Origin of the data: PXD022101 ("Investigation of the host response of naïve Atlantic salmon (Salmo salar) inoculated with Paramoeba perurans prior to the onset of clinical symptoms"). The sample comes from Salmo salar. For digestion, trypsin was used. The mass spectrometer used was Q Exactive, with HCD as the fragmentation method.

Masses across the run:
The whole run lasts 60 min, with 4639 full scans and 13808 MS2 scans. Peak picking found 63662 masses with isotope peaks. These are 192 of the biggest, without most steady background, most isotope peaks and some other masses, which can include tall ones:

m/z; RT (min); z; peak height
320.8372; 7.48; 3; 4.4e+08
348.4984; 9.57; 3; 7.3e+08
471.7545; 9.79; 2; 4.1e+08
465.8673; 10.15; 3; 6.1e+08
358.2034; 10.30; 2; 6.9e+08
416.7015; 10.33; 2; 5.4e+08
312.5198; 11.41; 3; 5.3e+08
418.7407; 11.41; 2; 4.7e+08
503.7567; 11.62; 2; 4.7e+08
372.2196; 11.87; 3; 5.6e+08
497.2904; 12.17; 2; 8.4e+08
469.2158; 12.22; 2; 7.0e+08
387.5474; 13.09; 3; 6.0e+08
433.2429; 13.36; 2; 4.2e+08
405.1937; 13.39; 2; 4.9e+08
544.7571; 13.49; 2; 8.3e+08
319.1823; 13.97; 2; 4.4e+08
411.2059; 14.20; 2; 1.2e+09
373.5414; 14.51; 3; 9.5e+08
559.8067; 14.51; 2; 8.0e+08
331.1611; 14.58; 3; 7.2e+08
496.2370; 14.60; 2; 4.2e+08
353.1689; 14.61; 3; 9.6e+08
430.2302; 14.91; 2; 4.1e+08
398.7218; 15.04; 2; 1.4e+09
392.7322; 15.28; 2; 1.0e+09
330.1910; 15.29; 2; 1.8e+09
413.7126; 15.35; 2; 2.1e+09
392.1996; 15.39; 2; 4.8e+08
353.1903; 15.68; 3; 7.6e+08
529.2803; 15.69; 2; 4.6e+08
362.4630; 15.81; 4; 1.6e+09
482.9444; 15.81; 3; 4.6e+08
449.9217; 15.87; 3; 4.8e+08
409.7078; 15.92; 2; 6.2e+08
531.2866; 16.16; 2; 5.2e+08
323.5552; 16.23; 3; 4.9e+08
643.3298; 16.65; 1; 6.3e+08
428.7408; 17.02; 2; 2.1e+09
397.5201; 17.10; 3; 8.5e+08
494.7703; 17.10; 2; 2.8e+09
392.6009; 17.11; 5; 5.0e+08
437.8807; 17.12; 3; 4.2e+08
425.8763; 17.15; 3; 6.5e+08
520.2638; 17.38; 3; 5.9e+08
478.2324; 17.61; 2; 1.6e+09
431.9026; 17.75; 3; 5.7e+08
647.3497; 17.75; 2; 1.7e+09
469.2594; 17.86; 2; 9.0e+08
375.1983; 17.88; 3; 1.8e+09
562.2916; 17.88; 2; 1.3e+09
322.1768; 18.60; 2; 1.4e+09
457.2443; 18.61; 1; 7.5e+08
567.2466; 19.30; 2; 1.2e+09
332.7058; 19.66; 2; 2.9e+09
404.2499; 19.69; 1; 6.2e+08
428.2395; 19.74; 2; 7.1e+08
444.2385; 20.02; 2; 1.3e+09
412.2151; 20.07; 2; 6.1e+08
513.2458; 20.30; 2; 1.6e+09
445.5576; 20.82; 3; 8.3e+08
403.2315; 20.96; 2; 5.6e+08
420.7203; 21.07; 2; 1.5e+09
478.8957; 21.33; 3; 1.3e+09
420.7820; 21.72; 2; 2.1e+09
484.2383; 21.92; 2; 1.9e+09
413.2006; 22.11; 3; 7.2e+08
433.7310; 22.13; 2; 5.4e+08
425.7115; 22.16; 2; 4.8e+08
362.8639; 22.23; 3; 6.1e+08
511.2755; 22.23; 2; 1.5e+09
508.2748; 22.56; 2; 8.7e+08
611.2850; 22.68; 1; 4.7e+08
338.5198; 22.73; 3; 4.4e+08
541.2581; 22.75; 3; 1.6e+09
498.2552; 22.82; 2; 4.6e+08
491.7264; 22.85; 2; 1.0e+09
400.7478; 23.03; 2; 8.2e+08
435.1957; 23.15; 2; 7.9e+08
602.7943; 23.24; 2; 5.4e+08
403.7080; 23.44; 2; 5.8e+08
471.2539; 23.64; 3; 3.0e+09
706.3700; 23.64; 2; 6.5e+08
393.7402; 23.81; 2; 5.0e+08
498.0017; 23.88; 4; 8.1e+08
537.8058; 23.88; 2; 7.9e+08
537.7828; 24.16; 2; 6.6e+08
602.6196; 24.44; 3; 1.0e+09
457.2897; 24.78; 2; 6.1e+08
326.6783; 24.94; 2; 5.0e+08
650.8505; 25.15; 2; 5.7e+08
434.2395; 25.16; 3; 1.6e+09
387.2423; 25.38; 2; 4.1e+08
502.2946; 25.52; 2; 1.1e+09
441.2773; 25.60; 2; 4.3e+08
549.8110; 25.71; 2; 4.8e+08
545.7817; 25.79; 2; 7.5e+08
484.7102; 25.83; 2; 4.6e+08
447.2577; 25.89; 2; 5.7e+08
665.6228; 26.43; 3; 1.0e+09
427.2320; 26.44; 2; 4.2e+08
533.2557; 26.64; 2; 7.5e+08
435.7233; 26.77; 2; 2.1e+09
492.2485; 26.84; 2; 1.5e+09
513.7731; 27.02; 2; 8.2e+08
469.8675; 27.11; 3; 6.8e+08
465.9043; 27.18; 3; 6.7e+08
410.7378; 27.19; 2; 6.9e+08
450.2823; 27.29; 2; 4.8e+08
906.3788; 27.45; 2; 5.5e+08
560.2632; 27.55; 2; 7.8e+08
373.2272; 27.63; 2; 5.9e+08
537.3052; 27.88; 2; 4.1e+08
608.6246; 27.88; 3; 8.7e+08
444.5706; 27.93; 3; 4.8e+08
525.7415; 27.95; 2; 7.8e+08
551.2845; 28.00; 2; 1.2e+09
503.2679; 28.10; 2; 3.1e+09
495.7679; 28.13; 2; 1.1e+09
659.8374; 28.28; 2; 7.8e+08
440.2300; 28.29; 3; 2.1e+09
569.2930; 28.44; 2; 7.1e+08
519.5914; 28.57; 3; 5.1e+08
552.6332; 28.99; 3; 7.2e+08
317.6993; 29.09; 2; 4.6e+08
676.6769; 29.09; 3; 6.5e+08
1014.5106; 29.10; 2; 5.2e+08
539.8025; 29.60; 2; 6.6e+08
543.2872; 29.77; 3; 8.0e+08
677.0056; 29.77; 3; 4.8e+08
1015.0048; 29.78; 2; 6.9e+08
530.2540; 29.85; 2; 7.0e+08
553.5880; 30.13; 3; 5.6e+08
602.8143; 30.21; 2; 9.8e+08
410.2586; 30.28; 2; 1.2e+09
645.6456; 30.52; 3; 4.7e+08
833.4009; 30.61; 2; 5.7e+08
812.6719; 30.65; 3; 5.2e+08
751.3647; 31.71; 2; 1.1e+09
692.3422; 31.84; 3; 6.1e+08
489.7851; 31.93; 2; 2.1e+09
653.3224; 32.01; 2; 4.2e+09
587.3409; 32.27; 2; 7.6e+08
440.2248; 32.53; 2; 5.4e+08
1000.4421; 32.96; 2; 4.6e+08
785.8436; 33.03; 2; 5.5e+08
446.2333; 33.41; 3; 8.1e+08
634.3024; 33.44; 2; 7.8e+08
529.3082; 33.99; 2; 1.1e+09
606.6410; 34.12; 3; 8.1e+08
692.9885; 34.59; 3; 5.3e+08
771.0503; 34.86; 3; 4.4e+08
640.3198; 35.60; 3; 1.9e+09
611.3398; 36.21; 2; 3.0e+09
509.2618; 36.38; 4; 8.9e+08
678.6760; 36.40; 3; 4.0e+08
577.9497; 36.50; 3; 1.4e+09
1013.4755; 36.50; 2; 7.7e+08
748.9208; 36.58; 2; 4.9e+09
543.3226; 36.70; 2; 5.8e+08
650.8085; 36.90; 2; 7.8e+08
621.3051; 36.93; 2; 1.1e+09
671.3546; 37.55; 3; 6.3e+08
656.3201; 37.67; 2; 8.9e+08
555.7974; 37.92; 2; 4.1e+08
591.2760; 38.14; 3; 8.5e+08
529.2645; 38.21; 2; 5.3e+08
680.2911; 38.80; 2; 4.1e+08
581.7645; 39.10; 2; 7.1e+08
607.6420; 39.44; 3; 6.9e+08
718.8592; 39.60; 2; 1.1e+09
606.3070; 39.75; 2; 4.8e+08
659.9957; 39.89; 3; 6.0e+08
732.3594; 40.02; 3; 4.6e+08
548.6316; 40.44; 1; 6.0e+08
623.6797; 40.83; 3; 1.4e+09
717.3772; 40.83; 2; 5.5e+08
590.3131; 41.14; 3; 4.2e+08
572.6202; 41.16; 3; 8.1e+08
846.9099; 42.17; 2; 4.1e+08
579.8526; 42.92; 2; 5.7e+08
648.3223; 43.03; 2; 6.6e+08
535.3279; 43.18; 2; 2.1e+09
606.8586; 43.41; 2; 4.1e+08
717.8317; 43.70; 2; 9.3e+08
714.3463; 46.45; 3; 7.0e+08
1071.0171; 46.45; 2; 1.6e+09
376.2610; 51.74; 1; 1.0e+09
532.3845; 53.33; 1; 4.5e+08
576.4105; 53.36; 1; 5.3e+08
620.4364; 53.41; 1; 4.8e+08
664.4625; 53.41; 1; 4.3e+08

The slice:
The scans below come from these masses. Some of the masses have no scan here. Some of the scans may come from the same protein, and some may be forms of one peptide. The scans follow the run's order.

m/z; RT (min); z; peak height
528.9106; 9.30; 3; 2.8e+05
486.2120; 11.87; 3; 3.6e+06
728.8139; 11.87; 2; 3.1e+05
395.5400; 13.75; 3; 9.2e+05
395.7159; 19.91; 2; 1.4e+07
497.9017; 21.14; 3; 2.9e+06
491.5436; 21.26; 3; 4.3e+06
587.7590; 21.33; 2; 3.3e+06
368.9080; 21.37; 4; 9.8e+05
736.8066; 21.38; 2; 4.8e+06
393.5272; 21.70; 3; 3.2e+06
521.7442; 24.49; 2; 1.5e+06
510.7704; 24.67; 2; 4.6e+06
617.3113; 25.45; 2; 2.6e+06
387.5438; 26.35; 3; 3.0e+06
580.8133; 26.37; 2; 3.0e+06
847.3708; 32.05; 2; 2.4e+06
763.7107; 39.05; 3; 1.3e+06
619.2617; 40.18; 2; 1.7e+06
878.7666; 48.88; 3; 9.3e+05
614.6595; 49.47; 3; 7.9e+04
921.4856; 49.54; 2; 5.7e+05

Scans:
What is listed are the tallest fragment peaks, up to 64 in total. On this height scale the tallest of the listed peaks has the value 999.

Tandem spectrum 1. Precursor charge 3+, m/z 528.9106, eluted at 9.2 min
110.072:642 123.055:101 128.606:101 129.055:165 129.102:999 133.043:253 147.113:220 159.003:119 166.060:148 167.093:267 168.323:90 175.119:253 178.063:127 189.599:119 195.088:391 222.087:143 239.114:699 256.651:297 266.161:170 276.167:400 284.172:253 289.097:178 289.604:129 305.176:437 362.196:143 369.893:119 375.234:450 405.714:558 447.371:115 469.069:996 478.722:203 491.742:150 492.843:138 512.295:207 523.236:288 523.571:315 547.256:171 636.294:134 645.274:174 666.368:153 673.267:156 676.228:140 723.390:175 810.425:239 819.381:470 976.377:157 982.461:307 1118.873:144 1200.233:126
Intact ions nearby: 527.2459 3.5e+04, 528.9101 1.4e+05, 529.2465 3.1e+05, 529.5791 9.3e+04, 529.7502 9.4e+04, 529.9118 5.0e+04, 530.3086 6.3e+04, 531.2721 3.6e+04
Plausible peptides: {"KDAC[Carbamidomethyl]QGDSGGPHVTR": "confident"}
From: coagulation factor Xa (f10, A0A1S3MXE9)
Interpreted peaks:
175.12  y1 +R
276.17  y2 +T
375.23  y3 +V
512.30  y4 +H
256.65  y4(2+)
305.18  y5(2+) +P
666.37  y6 +G
723.39  y7 +G
362.20  y7(2+)
810.43  y8 +S
405.71  y8(2+)
982.46  y10 +GD
491.74  y10(2+)
976.38  b10
547.26  y11-17(2+)
523.24  parent-17(3+)
110.07  immonium H
133.04  immonium C(cam)
523.57  parent-17(3+)+i

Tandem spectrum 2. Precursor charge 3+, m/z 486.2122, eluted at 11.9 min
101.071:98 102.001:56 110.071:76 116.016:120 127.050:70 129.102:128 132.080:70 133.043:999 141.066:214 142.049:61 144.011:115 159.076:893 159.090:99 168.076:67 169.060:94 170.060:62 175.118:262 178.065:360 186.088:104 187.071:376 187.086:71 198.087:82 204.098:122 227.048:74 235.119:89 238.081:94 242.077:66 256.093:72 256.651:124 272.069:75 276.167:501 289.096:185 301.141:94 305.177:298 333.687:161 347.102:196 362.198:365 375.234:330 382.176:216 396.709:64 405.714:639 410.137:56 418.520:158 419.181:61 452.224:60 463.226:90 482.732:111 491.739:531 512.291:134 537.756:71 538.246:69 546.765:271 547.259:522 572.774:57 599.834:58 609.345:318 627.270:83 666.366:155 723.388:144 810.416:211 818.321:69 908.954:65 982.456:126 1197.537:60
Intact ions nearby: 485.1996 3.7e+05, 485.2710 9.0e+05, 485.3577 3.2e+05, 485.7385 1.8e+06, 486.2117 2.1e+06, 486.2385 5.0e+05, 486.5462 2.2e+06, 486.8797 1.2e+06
Relative to scan 1, the neutral mass is about 128.10 Da lighter. The peaks in common include scan 1's y4(2+), y5(2+), y6, y7, y7(2+), y8, y8(2+) and y10(2+).
Plausible peptides: {"DAC[Carbamidomethyl]QGDSGGPHVTR": "confident"}
From: coagulation factor Xa (f10, A0A1S3MXE9)
Interpreted peaks:
175.12  y1 +R
276.17  y2 +T
375.23  y3 +V
512.29  y4 +H
256.65  y4(2+)
609.35  y5 +P
305.18  y5(2+)
666.37  y6 +G
333.69  y6(2+)
723.39  y7 +G
362.20  y7(2+)
810.42  y8 +S
405.71  y8(2+)
463.23  y9(2+) +D
491.74  y10(2+) +G
187.07  b2 +DA
347.10  b3 +C[Carbamidomethyl]
396.71  y8-18(2+)
482.73  y10-18(2+)
546.77  y11-18(2+)
547.26  y11-17(2+)
627.27  y12-17(2+)
169.06  b2-18
159.08  a2
186.09  int QG
235.12  int PH
289.10  int C[Carbamidomethyl]Q
101.07  immonium Q
110.07  immonium H
133.04  immonium C(cam)

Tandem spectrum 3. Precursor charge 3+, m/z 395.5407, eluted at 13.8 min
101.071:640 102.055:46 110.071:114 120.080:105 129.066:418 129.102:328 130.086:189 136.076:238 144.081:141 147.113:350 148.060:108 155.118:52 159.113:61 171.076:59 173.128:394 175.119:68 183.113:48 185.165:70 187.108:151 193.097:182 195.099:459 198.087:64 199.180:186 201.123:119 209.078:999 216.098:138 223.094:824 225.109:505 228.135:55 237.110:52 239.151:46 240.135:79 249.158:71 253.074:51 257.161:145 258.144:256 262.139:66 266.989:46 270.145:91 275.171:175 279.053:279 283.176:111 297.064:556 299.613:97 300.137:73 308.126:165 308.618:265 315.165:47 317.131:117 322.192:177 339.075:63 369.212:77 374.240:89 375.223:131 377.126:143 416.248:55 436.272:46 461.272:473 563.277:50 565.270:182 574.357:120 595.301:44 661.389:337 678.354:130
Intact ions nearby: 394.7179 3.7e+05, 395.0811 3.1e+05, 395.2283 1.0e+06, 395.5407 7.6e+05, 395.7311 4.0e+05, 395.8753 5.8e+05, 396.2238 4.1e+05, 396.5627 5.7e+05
Plausible peptides: none found

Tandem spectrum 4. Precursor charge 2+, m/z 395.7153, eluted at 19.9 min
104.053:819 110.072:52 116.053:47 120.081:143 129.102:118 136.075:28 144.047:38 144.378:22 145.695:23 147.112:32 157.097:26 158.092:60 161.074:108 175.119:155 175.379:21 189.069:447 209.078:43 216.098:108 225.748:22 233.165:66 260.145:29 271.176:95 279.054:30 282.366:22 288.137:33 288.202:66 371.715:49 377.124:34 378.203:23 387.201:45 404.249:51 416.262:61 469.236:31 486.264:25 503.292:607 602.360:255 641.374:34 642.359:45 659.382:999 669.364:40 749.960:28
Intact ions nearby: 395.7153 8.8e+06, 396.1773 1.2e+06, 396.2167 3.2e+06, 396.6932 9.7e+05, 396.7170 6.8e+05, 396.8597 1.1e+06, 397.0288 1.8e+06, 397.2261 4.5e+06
Plausible peptides: {"MGVSQLR": "confident"}
From: LOW QUALITY PROTEIN: uncharacterized protein (LOC106601675, A0ABM3EK03)
Interpreted peaks:
175.12  y1 +R
288.20  y2 +L
416.26  y3 +Q
503.29  y4 +S
602.36  y5 +V
659.38  y6 +G
189.07  b2 +MG
288.14  b3 +V
158.09  y1-17
271.18  y2-17
486.26  y4-17
641.37  y6-18
642.36  y6-17
161.07  a2
260.15  a3
387.20  parent-17(2+)
129.10  int GV-28
157.10  int GV
216.10  int SQ
104.05  immonium M

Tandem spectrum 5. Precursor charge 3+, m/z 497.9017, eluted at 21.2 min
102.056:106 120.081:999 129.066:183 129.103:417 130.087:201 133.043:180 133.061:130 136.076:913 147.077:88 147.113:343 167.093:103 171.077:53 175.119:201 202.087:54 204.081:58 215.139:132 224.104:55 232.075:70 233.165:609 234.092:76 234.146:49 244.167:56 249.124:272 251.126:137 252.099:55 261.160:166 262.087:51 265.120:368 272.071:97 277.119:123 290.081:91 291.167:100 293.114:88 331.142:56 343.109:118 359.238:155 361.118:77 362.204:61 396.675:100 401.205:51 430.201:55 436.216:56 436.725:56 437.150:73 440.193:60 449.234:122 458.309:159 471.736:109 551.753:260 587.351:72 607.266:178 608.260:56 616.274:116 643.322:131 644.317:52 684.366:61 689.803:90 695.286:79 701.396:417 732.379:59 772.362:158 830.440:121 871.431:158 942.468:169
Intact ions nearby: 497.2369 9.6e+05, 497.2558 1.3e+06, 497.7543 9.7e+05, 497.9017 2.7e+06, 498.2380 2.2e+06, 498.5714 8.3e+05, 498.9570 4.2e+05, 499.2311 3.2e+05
Plausible peptides: {"IFEC[Carbamidomethyl]AVEH[Carbamidomethyl]SAGSK": "probable"}
From: LOW QUALITY PROTEIN: uncharacterized protein (LOC106601675, A0ABM3EK03)
Interpreted peaks:
147.11  y1 +K
234.15  y2 +S
291.17  y3 +G
362.20  y4 +A
449.23  y5 +S
643.32  y6 +H[Carbamidomethyl]
772.36  y7 +E
871.43  y8 +V
436.22  y8(2+)
942.47  y9 +A
471.74  y9(2+)
551.75  y10(2+) +C[Carbamidomethyl]
616.27  y11(2+) +E
689.80  y12(2+) +F
261.16  b2 +IF
129.10  y1-18
130.09  y1-17
607.27  y11-18(2+)
233.17  a2
129.07  int AG
204.08  int C[Carbamidomethyl]A-28
232.08  int C[Carbamidomethyl]A
249.12  int FE-28
262.09  int EC[Carbamidomethyl]-28
272.07  int EC[Carbamidomethyl]-18
277.12  int FE
290.08  int EC[Carbamidomethyl]
331.14  int C[Carbamidomethyl]AV
343.11  int EC[Carbamidomethyl]A-18
361.12  int EC[Carbamidomethyl]A
437.15  int FEC[Carbamidomethyl]
102.06  immonium E
120.08  immonium F
133.04  immonium C(cam)

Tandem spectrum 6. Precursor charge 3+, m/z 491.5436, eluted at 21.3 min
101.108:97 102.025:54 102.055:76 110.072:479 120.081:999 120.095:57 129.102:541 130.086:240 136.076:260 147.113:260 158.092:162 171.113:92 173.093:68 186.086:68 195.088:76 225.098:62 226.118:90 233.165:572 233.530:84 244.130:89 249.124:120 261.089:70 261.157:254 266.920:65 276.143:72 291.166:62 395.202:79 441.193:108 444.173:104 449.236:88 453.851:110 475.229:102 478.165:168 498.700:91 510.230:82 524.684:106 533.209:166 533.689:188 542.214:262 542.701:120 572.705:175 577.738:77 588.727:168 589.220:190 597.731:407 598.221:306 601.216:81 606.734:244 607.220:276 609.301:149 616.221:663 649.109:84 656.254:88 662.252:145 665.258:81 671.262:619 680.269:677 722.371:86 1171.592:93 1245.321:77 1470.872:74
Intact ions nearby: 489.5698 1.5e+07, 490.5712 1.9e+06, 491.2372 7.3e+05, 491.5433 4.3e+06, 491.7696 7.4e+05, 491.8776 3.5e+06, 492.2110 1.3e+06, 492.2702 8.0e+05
Against scan 5, this peptide measures about 19.07 Da lighter. Recurring here: scan 5's b2, y1, y3 and y5. Moved by the same mass, divided by the ion's charge: that scan's y10(2+) to 542.21, y11(2+) to 606.73, y12(2+) to 680.27.
Plausible peptides: {"IFEC[Carbamidomethyl]AVEHSAGSK plus a calcium ion in place of two protons (+37.947 Da), site not determined": "probable"}
From: LOW QUALITY PROTEIN: uncharacterized protein (LOC106601675, A0ABM3EK03)
Interpreted peaks:
147.11  y1 +K
291.17  y3 +GS
449.24  y5 +SA
542.21  y10(2+)
606.73  y11(2+) +E
680.27  y12(2+) +F
453.85  y12(3+)
261.16  b2 +IF
129.10  y1-18
130.09  y1-17
173.09  y4-17(2+)
533.21  y10-18(2+)
597.73  y11-18(2+)
598.22  y11-17(2+)
671.26  y12-18(2+)
233.17  a2
171.11  int AV
225.10  int HS
101.11  immonium K
102.06  immonium E
110.07  immonium H
120.08  immonium F

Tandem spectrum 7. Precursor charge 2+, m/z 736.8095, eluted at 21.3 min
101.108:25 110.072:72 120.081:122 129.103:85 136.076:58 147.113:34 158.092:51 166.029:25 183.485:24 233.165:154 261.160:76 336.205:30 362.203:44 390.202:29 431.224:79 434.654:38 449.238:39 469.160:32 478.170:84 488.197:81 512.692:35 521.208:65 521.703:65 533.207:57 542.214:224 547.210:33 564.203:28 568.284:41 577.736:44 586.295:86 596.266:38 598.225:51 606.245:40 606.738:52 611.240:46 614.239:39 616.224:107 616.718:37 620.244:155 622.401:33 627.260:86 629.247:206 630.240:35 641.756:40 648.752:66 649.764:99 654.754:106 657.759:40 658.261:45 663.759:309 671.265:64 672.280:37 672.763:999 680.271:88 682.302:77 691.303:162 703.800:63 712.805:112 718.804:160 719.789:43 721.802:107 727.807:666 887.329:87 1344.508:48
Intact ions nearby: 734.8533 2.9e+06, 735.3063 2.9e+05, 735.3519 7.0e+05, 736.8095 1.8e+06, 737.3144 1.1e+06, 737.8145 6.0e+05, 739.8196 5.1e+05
Same neutral mass as scan 6, at another charge and at about the same time. Shared peaks include that scan's b2, y1, y5, y10(2+), y11(2+) and y12(2+).
Plausible peptides: {"IFEC[Carbamidomethyl]AVEHSAGSK and a calcium ion in place of two protons (+37.947 Da), position not fixed by the fragments": "probable"}
From: LOW QUALITY PROTEIN: uncharacterized protein (LOC106601675, A0ABM3EK03)
Interpreted peaks:
147.11  y1 +K
362.20  y4 +AGS
449.24  y5 +S
586.30  y6 +H
542.21  y10(2+)
606.74  y11(2+) +E
680.27  y12(2+) +F
261.16  b2 +IF
390.20  b3 +E
887.33  b7
512.69  b8(2+) +H
620.24  b11(2+) +SAG
663.76  b12(2+) +S
129.10  y1-18
431.22  y5-18
568.28  y6-18
533.21  y10-18(2+)
598.23  y11-17(2+)
671.27  y12-18(2+)
547.21  b9-18(2+)
611.24  b11-18(2+)
654.75  b12-18(2+)
233.17  a2
727.81  parent-18(2+)
101.11  immonium K
110.07  immonium H
120.08  immonium F

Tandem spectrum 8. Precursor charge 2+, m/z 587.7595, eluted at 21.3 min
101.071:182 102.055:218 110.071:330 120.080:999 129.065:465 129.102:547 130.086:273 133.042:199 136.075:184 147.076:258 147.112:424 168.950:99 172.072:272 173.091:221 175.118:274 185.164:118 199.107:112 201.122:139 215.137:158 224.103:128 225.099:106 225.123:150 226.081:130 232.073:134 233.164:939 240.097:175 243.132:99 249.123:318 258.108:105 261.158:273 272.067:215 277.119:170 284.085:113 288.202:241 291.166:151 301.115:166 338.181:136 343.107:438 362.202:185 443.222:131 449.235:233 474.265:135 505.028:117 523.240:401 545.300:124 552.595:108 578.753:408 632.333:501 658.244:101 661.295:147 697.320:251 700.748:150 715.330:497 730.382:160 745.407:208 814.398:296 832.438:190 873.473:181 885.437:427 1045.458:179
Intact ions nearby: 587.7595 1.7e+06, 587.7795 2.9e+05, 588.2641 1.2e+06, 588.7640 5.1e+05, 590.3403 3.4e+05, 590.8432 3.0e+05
Relative to scan 5, this peptide measures about 317.18 Da lighter. The peaks in common include that scan's y1, y3, y4 and y5.
Plausible peptides: {"EC[Carbamidomethyl]AVEHSAGSK": "confident"}
From: LOW QUALITY PROTEIN: uncharacterized protein (LOC106601675, A0ABM3EK03)
Interpreted peaks:
147.11  y1 +K
291.17  y3 +GS
362.20  y4 +A
449.24  y5 +S
225.12  y5(2+)
715.33  y7 +EH
814.40  y8 +V
885.44  y9 +A
443.22  y9(2+)
1045.46  y10 +C[Carbamidomethyl]
523.24  y10(2+)
129.10  y1-18
130.09  y1-17
697.32  y7-18
272.07  b2-18
343.11  b3-18
102.06  a1
578.75  parent-18(2+)
110.07  immonium H
133.04  immonium C(cam)

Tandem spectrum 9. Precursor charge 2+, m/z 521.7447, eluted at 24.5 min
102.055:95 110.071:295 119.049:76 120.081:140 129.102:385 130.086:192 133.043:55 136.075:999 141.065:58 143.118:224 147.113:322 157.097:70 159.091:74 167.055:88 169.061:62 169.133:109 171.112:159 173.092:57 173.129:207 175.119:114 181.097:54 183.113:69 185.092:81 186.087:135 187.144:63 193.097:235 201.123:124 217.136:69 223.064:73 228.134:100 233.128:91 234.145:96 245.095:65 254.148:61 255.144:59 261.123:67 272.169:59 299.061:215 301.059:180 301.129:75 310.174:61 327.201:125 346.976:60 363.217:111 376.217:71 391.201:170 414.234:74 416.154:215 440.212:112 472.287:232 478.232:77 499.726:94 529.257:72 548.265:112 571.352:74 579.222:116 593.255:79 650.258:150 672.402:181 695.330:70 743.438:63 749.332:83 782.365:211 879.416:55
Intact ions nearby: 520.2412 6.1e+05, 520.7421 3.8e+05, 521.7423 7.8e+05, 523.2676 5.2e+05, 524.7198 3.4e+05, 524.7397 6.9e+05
Plausible peptides: {"YPSFGDAASK": "confident"}
From: Carbonic anhydrase (LOC106590208, A0A1S3Q8Z2)
Interpreted peaks:
147.11  y1 +K
234.15  y2 +S
376.22  y4 +AA
548.27  y6 +GD
695.33  y7 +F
782.37  y8 +S
879.42  y9 +P
440.21  y9(2+)
261.12  b2 +YP
129.10  y1-18
130.09  y1-17
233.13  a2
120.08  immonium F
136.08  immonium Y

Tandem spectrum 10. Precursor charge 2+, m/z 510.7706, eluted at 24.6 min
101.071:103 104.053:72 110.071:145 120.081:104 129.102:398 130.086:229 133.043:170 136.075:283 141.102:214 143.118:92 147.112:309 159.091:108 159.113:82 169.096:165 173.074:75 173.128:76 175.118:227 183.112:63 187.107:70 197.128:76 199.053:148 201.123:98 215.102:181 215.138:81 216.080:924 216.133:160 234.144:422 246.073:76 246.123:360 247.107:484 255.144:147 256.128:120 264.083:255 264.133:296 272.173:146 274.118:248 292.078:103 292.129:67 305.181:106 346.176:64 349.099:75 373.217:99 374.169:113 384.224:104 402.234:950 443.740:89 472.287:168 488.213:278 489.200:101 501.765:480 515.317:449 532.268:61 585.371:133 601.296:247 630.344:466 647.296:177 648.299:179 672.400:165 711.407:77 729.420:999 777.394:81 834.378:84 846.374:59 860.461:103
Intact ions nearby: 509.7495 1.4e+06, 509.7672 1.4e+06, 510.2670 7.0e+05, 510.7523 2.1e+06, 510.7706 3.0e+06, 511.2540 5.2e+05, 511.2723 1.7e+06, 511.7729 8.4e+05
Plausible peptides: {"QYVDLPASK": "confident"}
From: LOW QUALITY PROTEIN: uncharacterized protein (LOC106601675, A0ABM3EK03)
Interpreted peaks:
147.11  y1 +K
234.14  y2 +S
305.18  y3 +A
402.23  y4 +P
515.32  y5 +L
630.34  y6 +D
292.13  b2 +QY
129.10  y1-18
130.09  y1-17
216.13  y2-18
384.22  y4-18
711.41  y7-18
274.12  b2-18
374.17  b3-17
488.21  b4-18
489.20  b4-17
601.30  b5-18
101.07  a1
264.13  a2
501.77  parent-18(2+)
141.10  int PA-28
169.10  int PA
187.11  int VD-28
215.10  int VD
256.13  int PAS
136.08  immonium Y
Probable second peptide in the scan: C[Carbamidomethyl]MGSLVTPR (2+), giving y1 175.12, y2 272.17, b2 292.08, b3 349.10, y3 373.22, y4 472.29, y5 585.37, y6 672.40, y7 729.42, y8 860.46

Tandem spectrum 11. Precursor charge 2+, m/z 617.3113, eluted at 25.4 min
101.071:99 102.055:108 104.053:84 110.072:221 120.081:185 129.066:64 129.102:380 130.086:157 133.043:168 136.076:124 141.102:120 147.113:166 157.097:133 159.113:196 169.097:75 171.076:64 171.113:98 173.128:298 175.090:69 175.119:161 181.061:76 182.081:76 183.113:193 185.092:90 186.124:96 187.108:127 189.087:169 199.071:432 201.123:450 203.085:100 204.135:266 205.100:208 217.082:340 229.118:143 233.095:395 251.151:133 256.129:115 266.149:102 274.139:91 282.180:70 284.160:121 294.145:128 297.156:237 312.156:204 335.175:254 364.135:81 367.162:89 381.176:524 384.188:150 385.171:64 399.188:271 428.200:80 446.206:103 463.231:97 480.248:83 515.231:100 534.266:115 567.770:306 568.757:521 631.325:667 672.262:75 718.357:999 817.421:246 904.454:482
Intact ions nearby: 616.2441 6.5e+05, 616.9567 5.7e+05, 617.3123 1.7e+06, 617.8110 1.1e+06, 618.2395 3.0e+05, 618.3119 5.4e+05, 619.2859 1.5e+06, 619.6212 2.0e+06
Plausible peptides: {"ESISVSPAQMGK": "confident"}
From: Carbonic anhydrase (LOC106590208, A0A1S3Q8Z2)
Interpreted peaks:
147.11  y1 +K
204.14  y2 +G
335.18  y3 +M
463.23  y4 +Q
534.27  y5 +A
631.33  y6 +P
718.36  y7 +S
817.42  y8 +V
904.45  y9 +S
217.08  b2 +ES
129.10  y1-18
130.09  y1-17
186.12  y2-18
187.11  y2-17
446.21  y4-17
199.07  b2-18
312.16  b3-18
399.19  b4-18
102.06  a1
189.09  a2
141.10  int PA-28
157.10  int SP-28
169.10  int PA
173.13  int SI-28
183.11  int SI-18
185.09  int SP
201.12  int SI
256.13  int SPA
266.15  int VSP-18
274.14  int SVS
284.16  int VSP
297.16  int PAQ
384.19  int SPAQ
428.20  int PAQM
101.07  immonium Q
104.05  immonium M

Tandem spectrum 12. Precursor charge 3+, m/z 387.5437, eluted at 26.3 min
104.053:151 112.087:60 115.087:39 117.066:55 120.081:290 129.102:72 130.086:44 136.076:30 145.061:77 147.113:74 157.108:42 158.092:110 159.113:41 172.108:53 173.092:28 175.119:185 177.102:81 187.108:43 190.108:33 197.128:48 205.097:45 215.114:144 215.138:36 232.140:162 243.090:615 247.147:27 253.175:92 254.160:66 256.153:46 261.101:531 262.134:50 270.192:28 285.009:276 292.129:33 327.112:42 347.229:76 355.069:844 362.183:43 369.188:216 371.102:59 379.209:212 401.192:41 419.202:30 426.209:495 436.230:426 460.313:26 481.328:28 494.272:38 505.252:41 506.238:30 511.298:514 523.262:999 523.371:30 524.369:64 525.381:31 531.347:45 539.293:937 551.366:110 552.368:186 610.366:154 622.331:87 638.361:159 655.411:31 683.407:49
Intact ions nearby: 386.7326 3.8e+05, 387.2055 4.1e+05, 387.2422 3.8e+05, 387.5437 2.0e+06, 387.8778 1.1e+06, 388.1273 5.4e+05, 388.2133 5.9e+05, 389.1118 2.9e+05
Plausible peptides: {"RPDGLVSGFGR": "confident"}
From: coagulation factor Xa (f10, A0A1S3MXE9)
Interpreted peaks:
175.12  y1 +R
232.14  y2 +G
379.21  y3 +F
190.11  y3(2+)
436.23  y4 +G
523.26  y5 +S
262.13  y5(2+)
622.33  y6 +V
254.16  b2 +RP
369.19  b3 +D
426.21  b4 +G
539.29  b5 +L
638.36  b6 +V
157.11  y1-18
158.09  y1-17
215.11  y2-17
362.18  y3-17
419.20  y4-17
505.25  y5-18
506.24  y5-17
205.10  b4-17(2+)
511.30  a5
610.37  a6
117.07  int SG-28
145.06  int SG
159.11  int VS-28
187.11  int VS
292.13  int SGF
112.09  immonium R-17
120.08  immonium F

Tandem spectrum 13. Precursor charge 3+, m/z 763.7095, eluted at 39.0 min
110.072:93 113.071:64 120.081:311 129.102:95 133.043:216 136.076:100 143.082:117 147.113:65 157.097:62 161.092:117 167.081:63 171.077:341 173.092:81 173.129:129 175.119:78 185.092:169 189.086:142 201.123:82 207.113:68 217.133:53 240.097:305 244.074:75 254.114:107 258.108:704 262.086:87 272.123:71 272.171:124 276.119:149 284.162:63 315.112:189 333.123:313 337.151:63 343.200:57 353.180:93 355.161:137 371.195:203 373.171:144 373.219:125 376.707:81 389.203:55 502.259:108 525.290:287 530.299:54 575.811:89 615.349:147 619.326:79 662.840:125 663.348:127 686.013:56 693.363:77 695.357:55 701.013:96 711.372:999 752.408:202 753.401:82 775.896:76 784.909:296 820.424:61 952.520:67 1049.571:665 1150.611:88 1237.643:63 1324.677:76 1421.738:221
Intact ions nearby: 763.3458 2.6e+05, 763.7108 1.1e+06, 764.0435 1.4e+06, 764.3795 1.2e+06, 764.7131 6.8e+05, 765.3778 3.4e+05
Plausible peptides: {"STSLC[Carbamidomethyl]TAFPSSTPSIHLETPR": "possible", "STSLC[Carbamidomethyl]TAFPSSTPSLHLETPR": "possible"}
The I/L forms fit the peaks equally well.
From: LOW QUALITY PROTEIN: uncharacterized protein (LOC106601675, A0ABM3EK03)
Interpreted peaks (first sequence):
175.12  y1 +R
272.17  y2 +P
373.22  y3 +T
502.26  y4 +E
615.35  y5 +L
752.41  y6 +H
376.71  y6(2+)
952.52  y8 +SI
1049.57  y9 +P
525.29  y9(2+)
1150.61  y10 +T
575.81  y10(2+)
1237.64  y11 +S
619.33  y11(2+)
1324.68  y12 +S
662.84  y12(2+)
1421.74  y13 +P
711.37  y13(2+)
784.91  y14(2+) +F
820.42  y15(2+) +A
701.01  y19(3+)
189.09  b2 +ST
276.12  b3 +S
389.20  b4 +L
775.90  y14-18(2+)
171.08  b2-18
258.11  b3-18
371.20  b4-18
161.09  a2
157.10  int PS-28
167.08  int PS-18
173.09  int TA
173.13  int SL-28
185.09  int PS
201.12  int SL
244.07  int C[Carbamidomethyl]T-18
254.11  int PSS-18
262.09  int C[Carbamidomethyl]T
272.12  int PSS
315.11  int C[Carbamidomethyl]TA-18
333.12  int C[Carbamidomethyl]TA
373.17  int PSST
110.07  immonium H
120.08  immonium F
133.04  immonium C(cam)

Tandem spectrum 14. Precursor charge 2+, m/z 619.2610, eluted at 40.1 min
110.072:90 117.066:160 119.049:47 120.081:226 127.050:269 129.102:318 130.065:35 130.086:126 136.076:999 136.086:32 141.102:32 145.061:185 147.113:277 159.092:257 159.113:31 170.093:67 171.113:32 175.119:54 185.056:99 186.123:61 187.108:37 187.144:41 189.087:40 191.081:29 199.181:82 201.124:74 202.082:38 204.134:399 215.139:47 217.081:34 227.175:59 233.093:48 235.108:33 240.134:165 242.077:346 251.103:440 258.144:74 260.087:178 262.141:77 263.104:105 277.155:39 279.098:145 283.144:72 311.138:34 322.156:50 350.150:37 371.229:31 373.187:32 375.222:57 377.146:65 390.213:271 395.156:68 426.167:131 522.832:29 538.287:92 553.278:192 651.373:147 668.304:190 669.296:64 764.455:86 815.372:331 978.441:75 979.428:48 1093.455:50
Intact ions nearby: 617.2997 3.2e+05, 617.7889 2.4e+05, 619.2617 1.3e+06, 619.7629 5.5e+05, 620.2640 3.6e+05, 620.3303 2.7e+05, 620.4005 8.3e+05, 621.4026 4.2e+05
Plausible peptides: {"GSDYFDYWGK": "confident"}
From: LOW QUALITY PROTEIN: uncharacterized protein (LOC106601675, A0ABM3EK03)
Interpreted peaks:
147.11  y1 +K
204.13  y2 +G
390.21  y3 +W
553.28  y4 +Y
668.30  y5 +D
815.37  y6 +F
978.44  y7 +Y
1093.46  y8 +D
145.06  b2 +GS
260.09  b3 +D
129.10  y1-18
130.09  y1-17
186.12  y2-18
187.11  y2-17
373.19  y3-17
127.05  b2-18
242.08  b3-18
117.07  a2
235.11  int FD-28
251.10  int DY-28
263.10  int FD
279.10  int DY
283.14  int YF-28
311.14  int YF
322.16  int YW-28
350.15  int YW
426.17  int DYF
120.08  immonium F
136.08  immonium Y
159.09  immonium W

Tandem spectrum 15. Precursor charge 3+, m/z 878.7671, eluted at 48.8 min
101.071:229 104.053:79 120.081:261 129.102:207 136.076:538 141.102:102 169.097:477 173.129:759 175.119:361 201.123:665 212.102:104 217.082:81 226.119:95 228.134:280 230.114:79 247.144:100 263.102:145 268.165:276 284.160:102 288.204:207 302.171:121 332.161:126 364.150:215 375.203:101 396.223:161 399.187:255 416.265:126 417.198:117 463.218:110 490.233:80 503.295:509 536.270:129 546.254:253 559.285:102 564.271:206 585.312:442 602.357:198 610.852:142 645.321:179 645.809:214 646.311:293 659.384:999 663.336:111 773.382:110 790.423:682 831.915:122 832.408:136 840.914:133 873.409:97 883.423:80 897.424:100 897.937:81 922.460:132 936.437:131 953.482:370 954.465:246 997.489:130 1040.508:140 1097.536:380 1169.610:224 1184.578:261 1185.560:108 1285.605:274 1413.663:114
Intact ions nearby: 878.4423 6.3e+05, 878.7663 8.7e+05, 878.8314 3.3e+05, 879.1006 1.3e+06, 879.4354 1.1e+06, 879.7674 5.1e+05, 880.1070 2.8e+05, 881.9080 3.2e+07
Compared with scan 4, the neutral mass is about 1843.86 Da heavier. Recurring here: that scan's y1, y2, y3, y4, y5 and y6.
Plausible peptides: {"SLTDFVQYPAVQTSGSYMGVSQLR": "confident"}
From: LOW QUALITY PROTEIN: uncharacterized protein (LOC106601675, A0ABM3EK03)
Interpreted peaks:
175.12  y1 +R
288.20  y2 +L
416.27  y3 +Q
503.30  y4 +S
602.36  y5 +V
659.38  y6 +G
790.42  y7 +M
953.48  y8 +Y
1040.51  y9 +S
1097.54  y10 +G
1184.58  y11 +S
1285.61  y12 +T
1413.66  y13 +Q
840.91  y16(2+) +PAV
922.46  y17(2+) +Y
201.12  b2 +SL
302.17  b3 +T
417.20  b4 +D
564.27  b5 +F
663.34  b6 +V
954.47  b8 +QY
831.92  y16-18(2+)
832.41  y16-17(2+)
284.16  b3-18
399.19  b4-18
546.25  b5-18
645.32  b6-18
773.38  b7-18
936.44  b8-18
173.13  a2
536.27  a5
141.10  int PA-28
169.10  int PA
212.10  int QT-18
217.08  int TD
228.13  int VQ
230.11  int QT
247.14  int FV
263.10  int DF
268.17  int PAV
332.16  int YPA
364.15  int TDF
375.20  int FVQ
396.22  int PAVQ
463.22  int TDFV
490.23  int DFVQ
101.07  immonium Q
104.05  immonium M
120.08  immonium F
136.08  immonium Y

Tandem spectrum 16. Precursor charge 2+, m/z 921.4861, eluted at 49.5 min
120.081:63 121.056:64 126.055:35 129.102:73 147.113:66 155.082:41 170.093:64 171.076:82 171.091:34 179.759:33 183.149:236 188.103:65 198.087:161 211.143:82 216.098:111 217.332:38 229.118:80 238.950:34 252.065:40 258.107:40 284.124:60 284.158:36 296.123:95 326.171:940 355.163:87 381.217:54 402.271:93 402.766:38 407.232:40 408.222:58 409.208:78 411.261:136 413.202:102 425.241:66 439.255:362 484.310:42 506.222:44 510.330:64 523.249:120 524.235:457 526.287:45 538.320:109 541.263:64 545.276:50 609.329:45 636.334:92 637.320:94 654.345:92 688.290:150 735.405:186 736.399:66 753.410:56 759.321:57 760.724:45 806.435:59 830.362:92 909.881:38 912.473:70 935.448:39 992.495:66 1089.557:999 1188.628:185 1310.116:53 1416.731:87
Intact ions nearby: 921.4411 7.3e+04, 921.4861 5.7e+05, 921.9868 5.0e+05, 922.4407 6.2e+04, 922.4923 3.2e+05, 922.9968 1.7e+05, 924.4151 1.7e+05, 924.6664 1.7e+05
Plausible peptides: {"QSPIDIVPGEAAFDAALK": "confident"}
From: Carbonic anhydrase (LOC106590208, A0A1S3Q8Z2)
Interpreted peaks:
147.11  y1 +K
402.27  y4 +AAL
735.41  y7 +AFD
806.44  y8 +A
992.50  y10 +GE
1089.56  y11 +P
545.28  y11(2+)
1188.63  y12 +V
1416.73  y14 +DI
216.10  b2 +QS
541.26  b5 +PID
654.35  b6 +I
753.41  b7 +V
129.10  y1-18
198.09  b2-18
296.12  b3-17
408.22  b4-18
409.21  b4-17
523.25  b5-18
524.24  b5-17
636.33  b6-18
637.32  b6-17
736.40  b7-17
188.10  a2
912.47  parent-18(2+)
155.08  int PG
183.15  int PI-28
211.14  int PI
229.12  int ID
258.11  int GEA
284.12  int PGE
326.17  int PID
355.16  int PGEA
413.20  int SPID
425.24  int DIVP
439.26  int PIDI
538.32  int PIDIV
120.08  immonium F

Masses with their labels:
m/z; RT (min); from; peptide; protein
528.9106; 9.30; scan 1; KDAC[Carbamidomethyl]QGDSGGPHVTR; f10
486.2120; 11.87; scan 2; DAC[Carbamidomethyl]QGDSGGPHVTR; f10
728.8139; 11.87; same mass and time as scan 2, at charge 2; DAC[Carbamidomethyl]QGDSGGPHVTR; f10
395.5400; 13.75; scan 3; unknown; -
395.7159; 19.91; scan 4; MGVSQLR; LOW QUALITY PROTEIN: uncharacterized protein (A0ABM3EK03)
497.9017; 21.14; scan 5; IFEC[Carbamidomethyl]AVEH[Carbamidomethyl]SAGSK; LOW QUALITY PROTEIN: uncharacterized protein (A0ABM3EK03)
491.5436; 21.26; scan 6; IFEC[Carbamidomethyl]AVEHSAGSK with a calcium ion in place of two protons (+37.947 Da) (unlocalised); LOW QUALITY PROTEIN: uncharacterized protein (A0ABM3EK03)
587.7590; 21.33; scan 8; EC[Carbamidomethyl]AVEHSAGSK; LOW QUALITY PROTEIN: uncharacterized protein (A0ABM3EK03)
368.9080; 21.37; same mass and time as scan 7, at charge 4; IFEC[Carbamidomethyl]AVEHSAGSK, carrying a calcium ion in place of two protons (+37.947 Da) at an undetermined site; LOW QUALITY PROTEIN: uncharacterized protein (A0ABM3EK03)
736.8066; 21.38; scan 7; IFEC[Carbamidomethyl]AVEHSAGSK + a calcium ion in place of two protons (+37.947 Da) (site open); LOW QUALITY PROTEIN: uncharacterized protein (A0ABM3EK03)
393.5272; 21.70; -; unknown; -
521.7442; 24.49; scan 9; YPSFGDAASK; Carbonic anhydrase (A0A1S3Q8Z2)
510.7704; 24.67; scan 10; QYVDLPASK; LOW QUALITY PROTEIN: uncharacterized protein (A0ABM3EK03)
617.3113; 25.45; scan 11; ESISVSPAQMGK; Carbonic anhydrase (A0A1S3Q8Z2)
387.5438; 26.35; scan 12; RPDGLVSGFGR; f10
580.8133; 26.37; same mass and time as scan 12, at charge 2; RPDGLVSGFGR; f10
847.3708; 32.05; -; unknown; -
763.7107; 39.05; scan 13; STSLC[Carbamidomethyl]TAFPSSTPSIHLETPR (I or L uncertain); LOW QUALITY PROTEIN: uncharacterized protein (A0ABM3EK03)
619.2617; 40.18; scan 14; GSDYFDYWGK; LOW QUALITY PROTEIN: uncharacterized protein (A0ABM3EK03)
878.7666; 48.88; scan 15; SLTDFVQYPAVQTSGSYMGVSQLR; LOW QUALITY PROTEIN: uncharacterized protein (A0ABM3EK03)
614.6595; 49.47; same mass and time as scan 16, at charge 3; QSPIDIVPGEAAFDAALK; Carbonic anhydrase (A0A1S3Q8Z2)
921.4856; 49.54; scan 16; QSPIDIVPGEAAFDAALK; Carbonic anhydrase (A0A1S3Q8Z2)

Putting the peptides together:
- Scans 1, 2 and 12: 3 peptides of coagulation factor Xa (f10, A0A1S3MXE9). These scans cover residues 358-368 and 414-428 of its 493 residues.
- Scans 4, 5, 6, 7, 8, 10, 13, 14 and 15: 7 peptides of LOW QUALITY PROTEIN: uncharacterized protein (LOC106601675, A0ABM3EK03). These scans cover residues 117-126, 181-204, 214-226, 500-508 and 644-664 of its 2529 residues.
- Scans 9, 11 and 16: 3 peptides of Carbonic anhydrase (LOC106590208, A0A1S3Q8Z2). These scans cover residues 28-45, 127-136 and 213-224 of its 260 residues.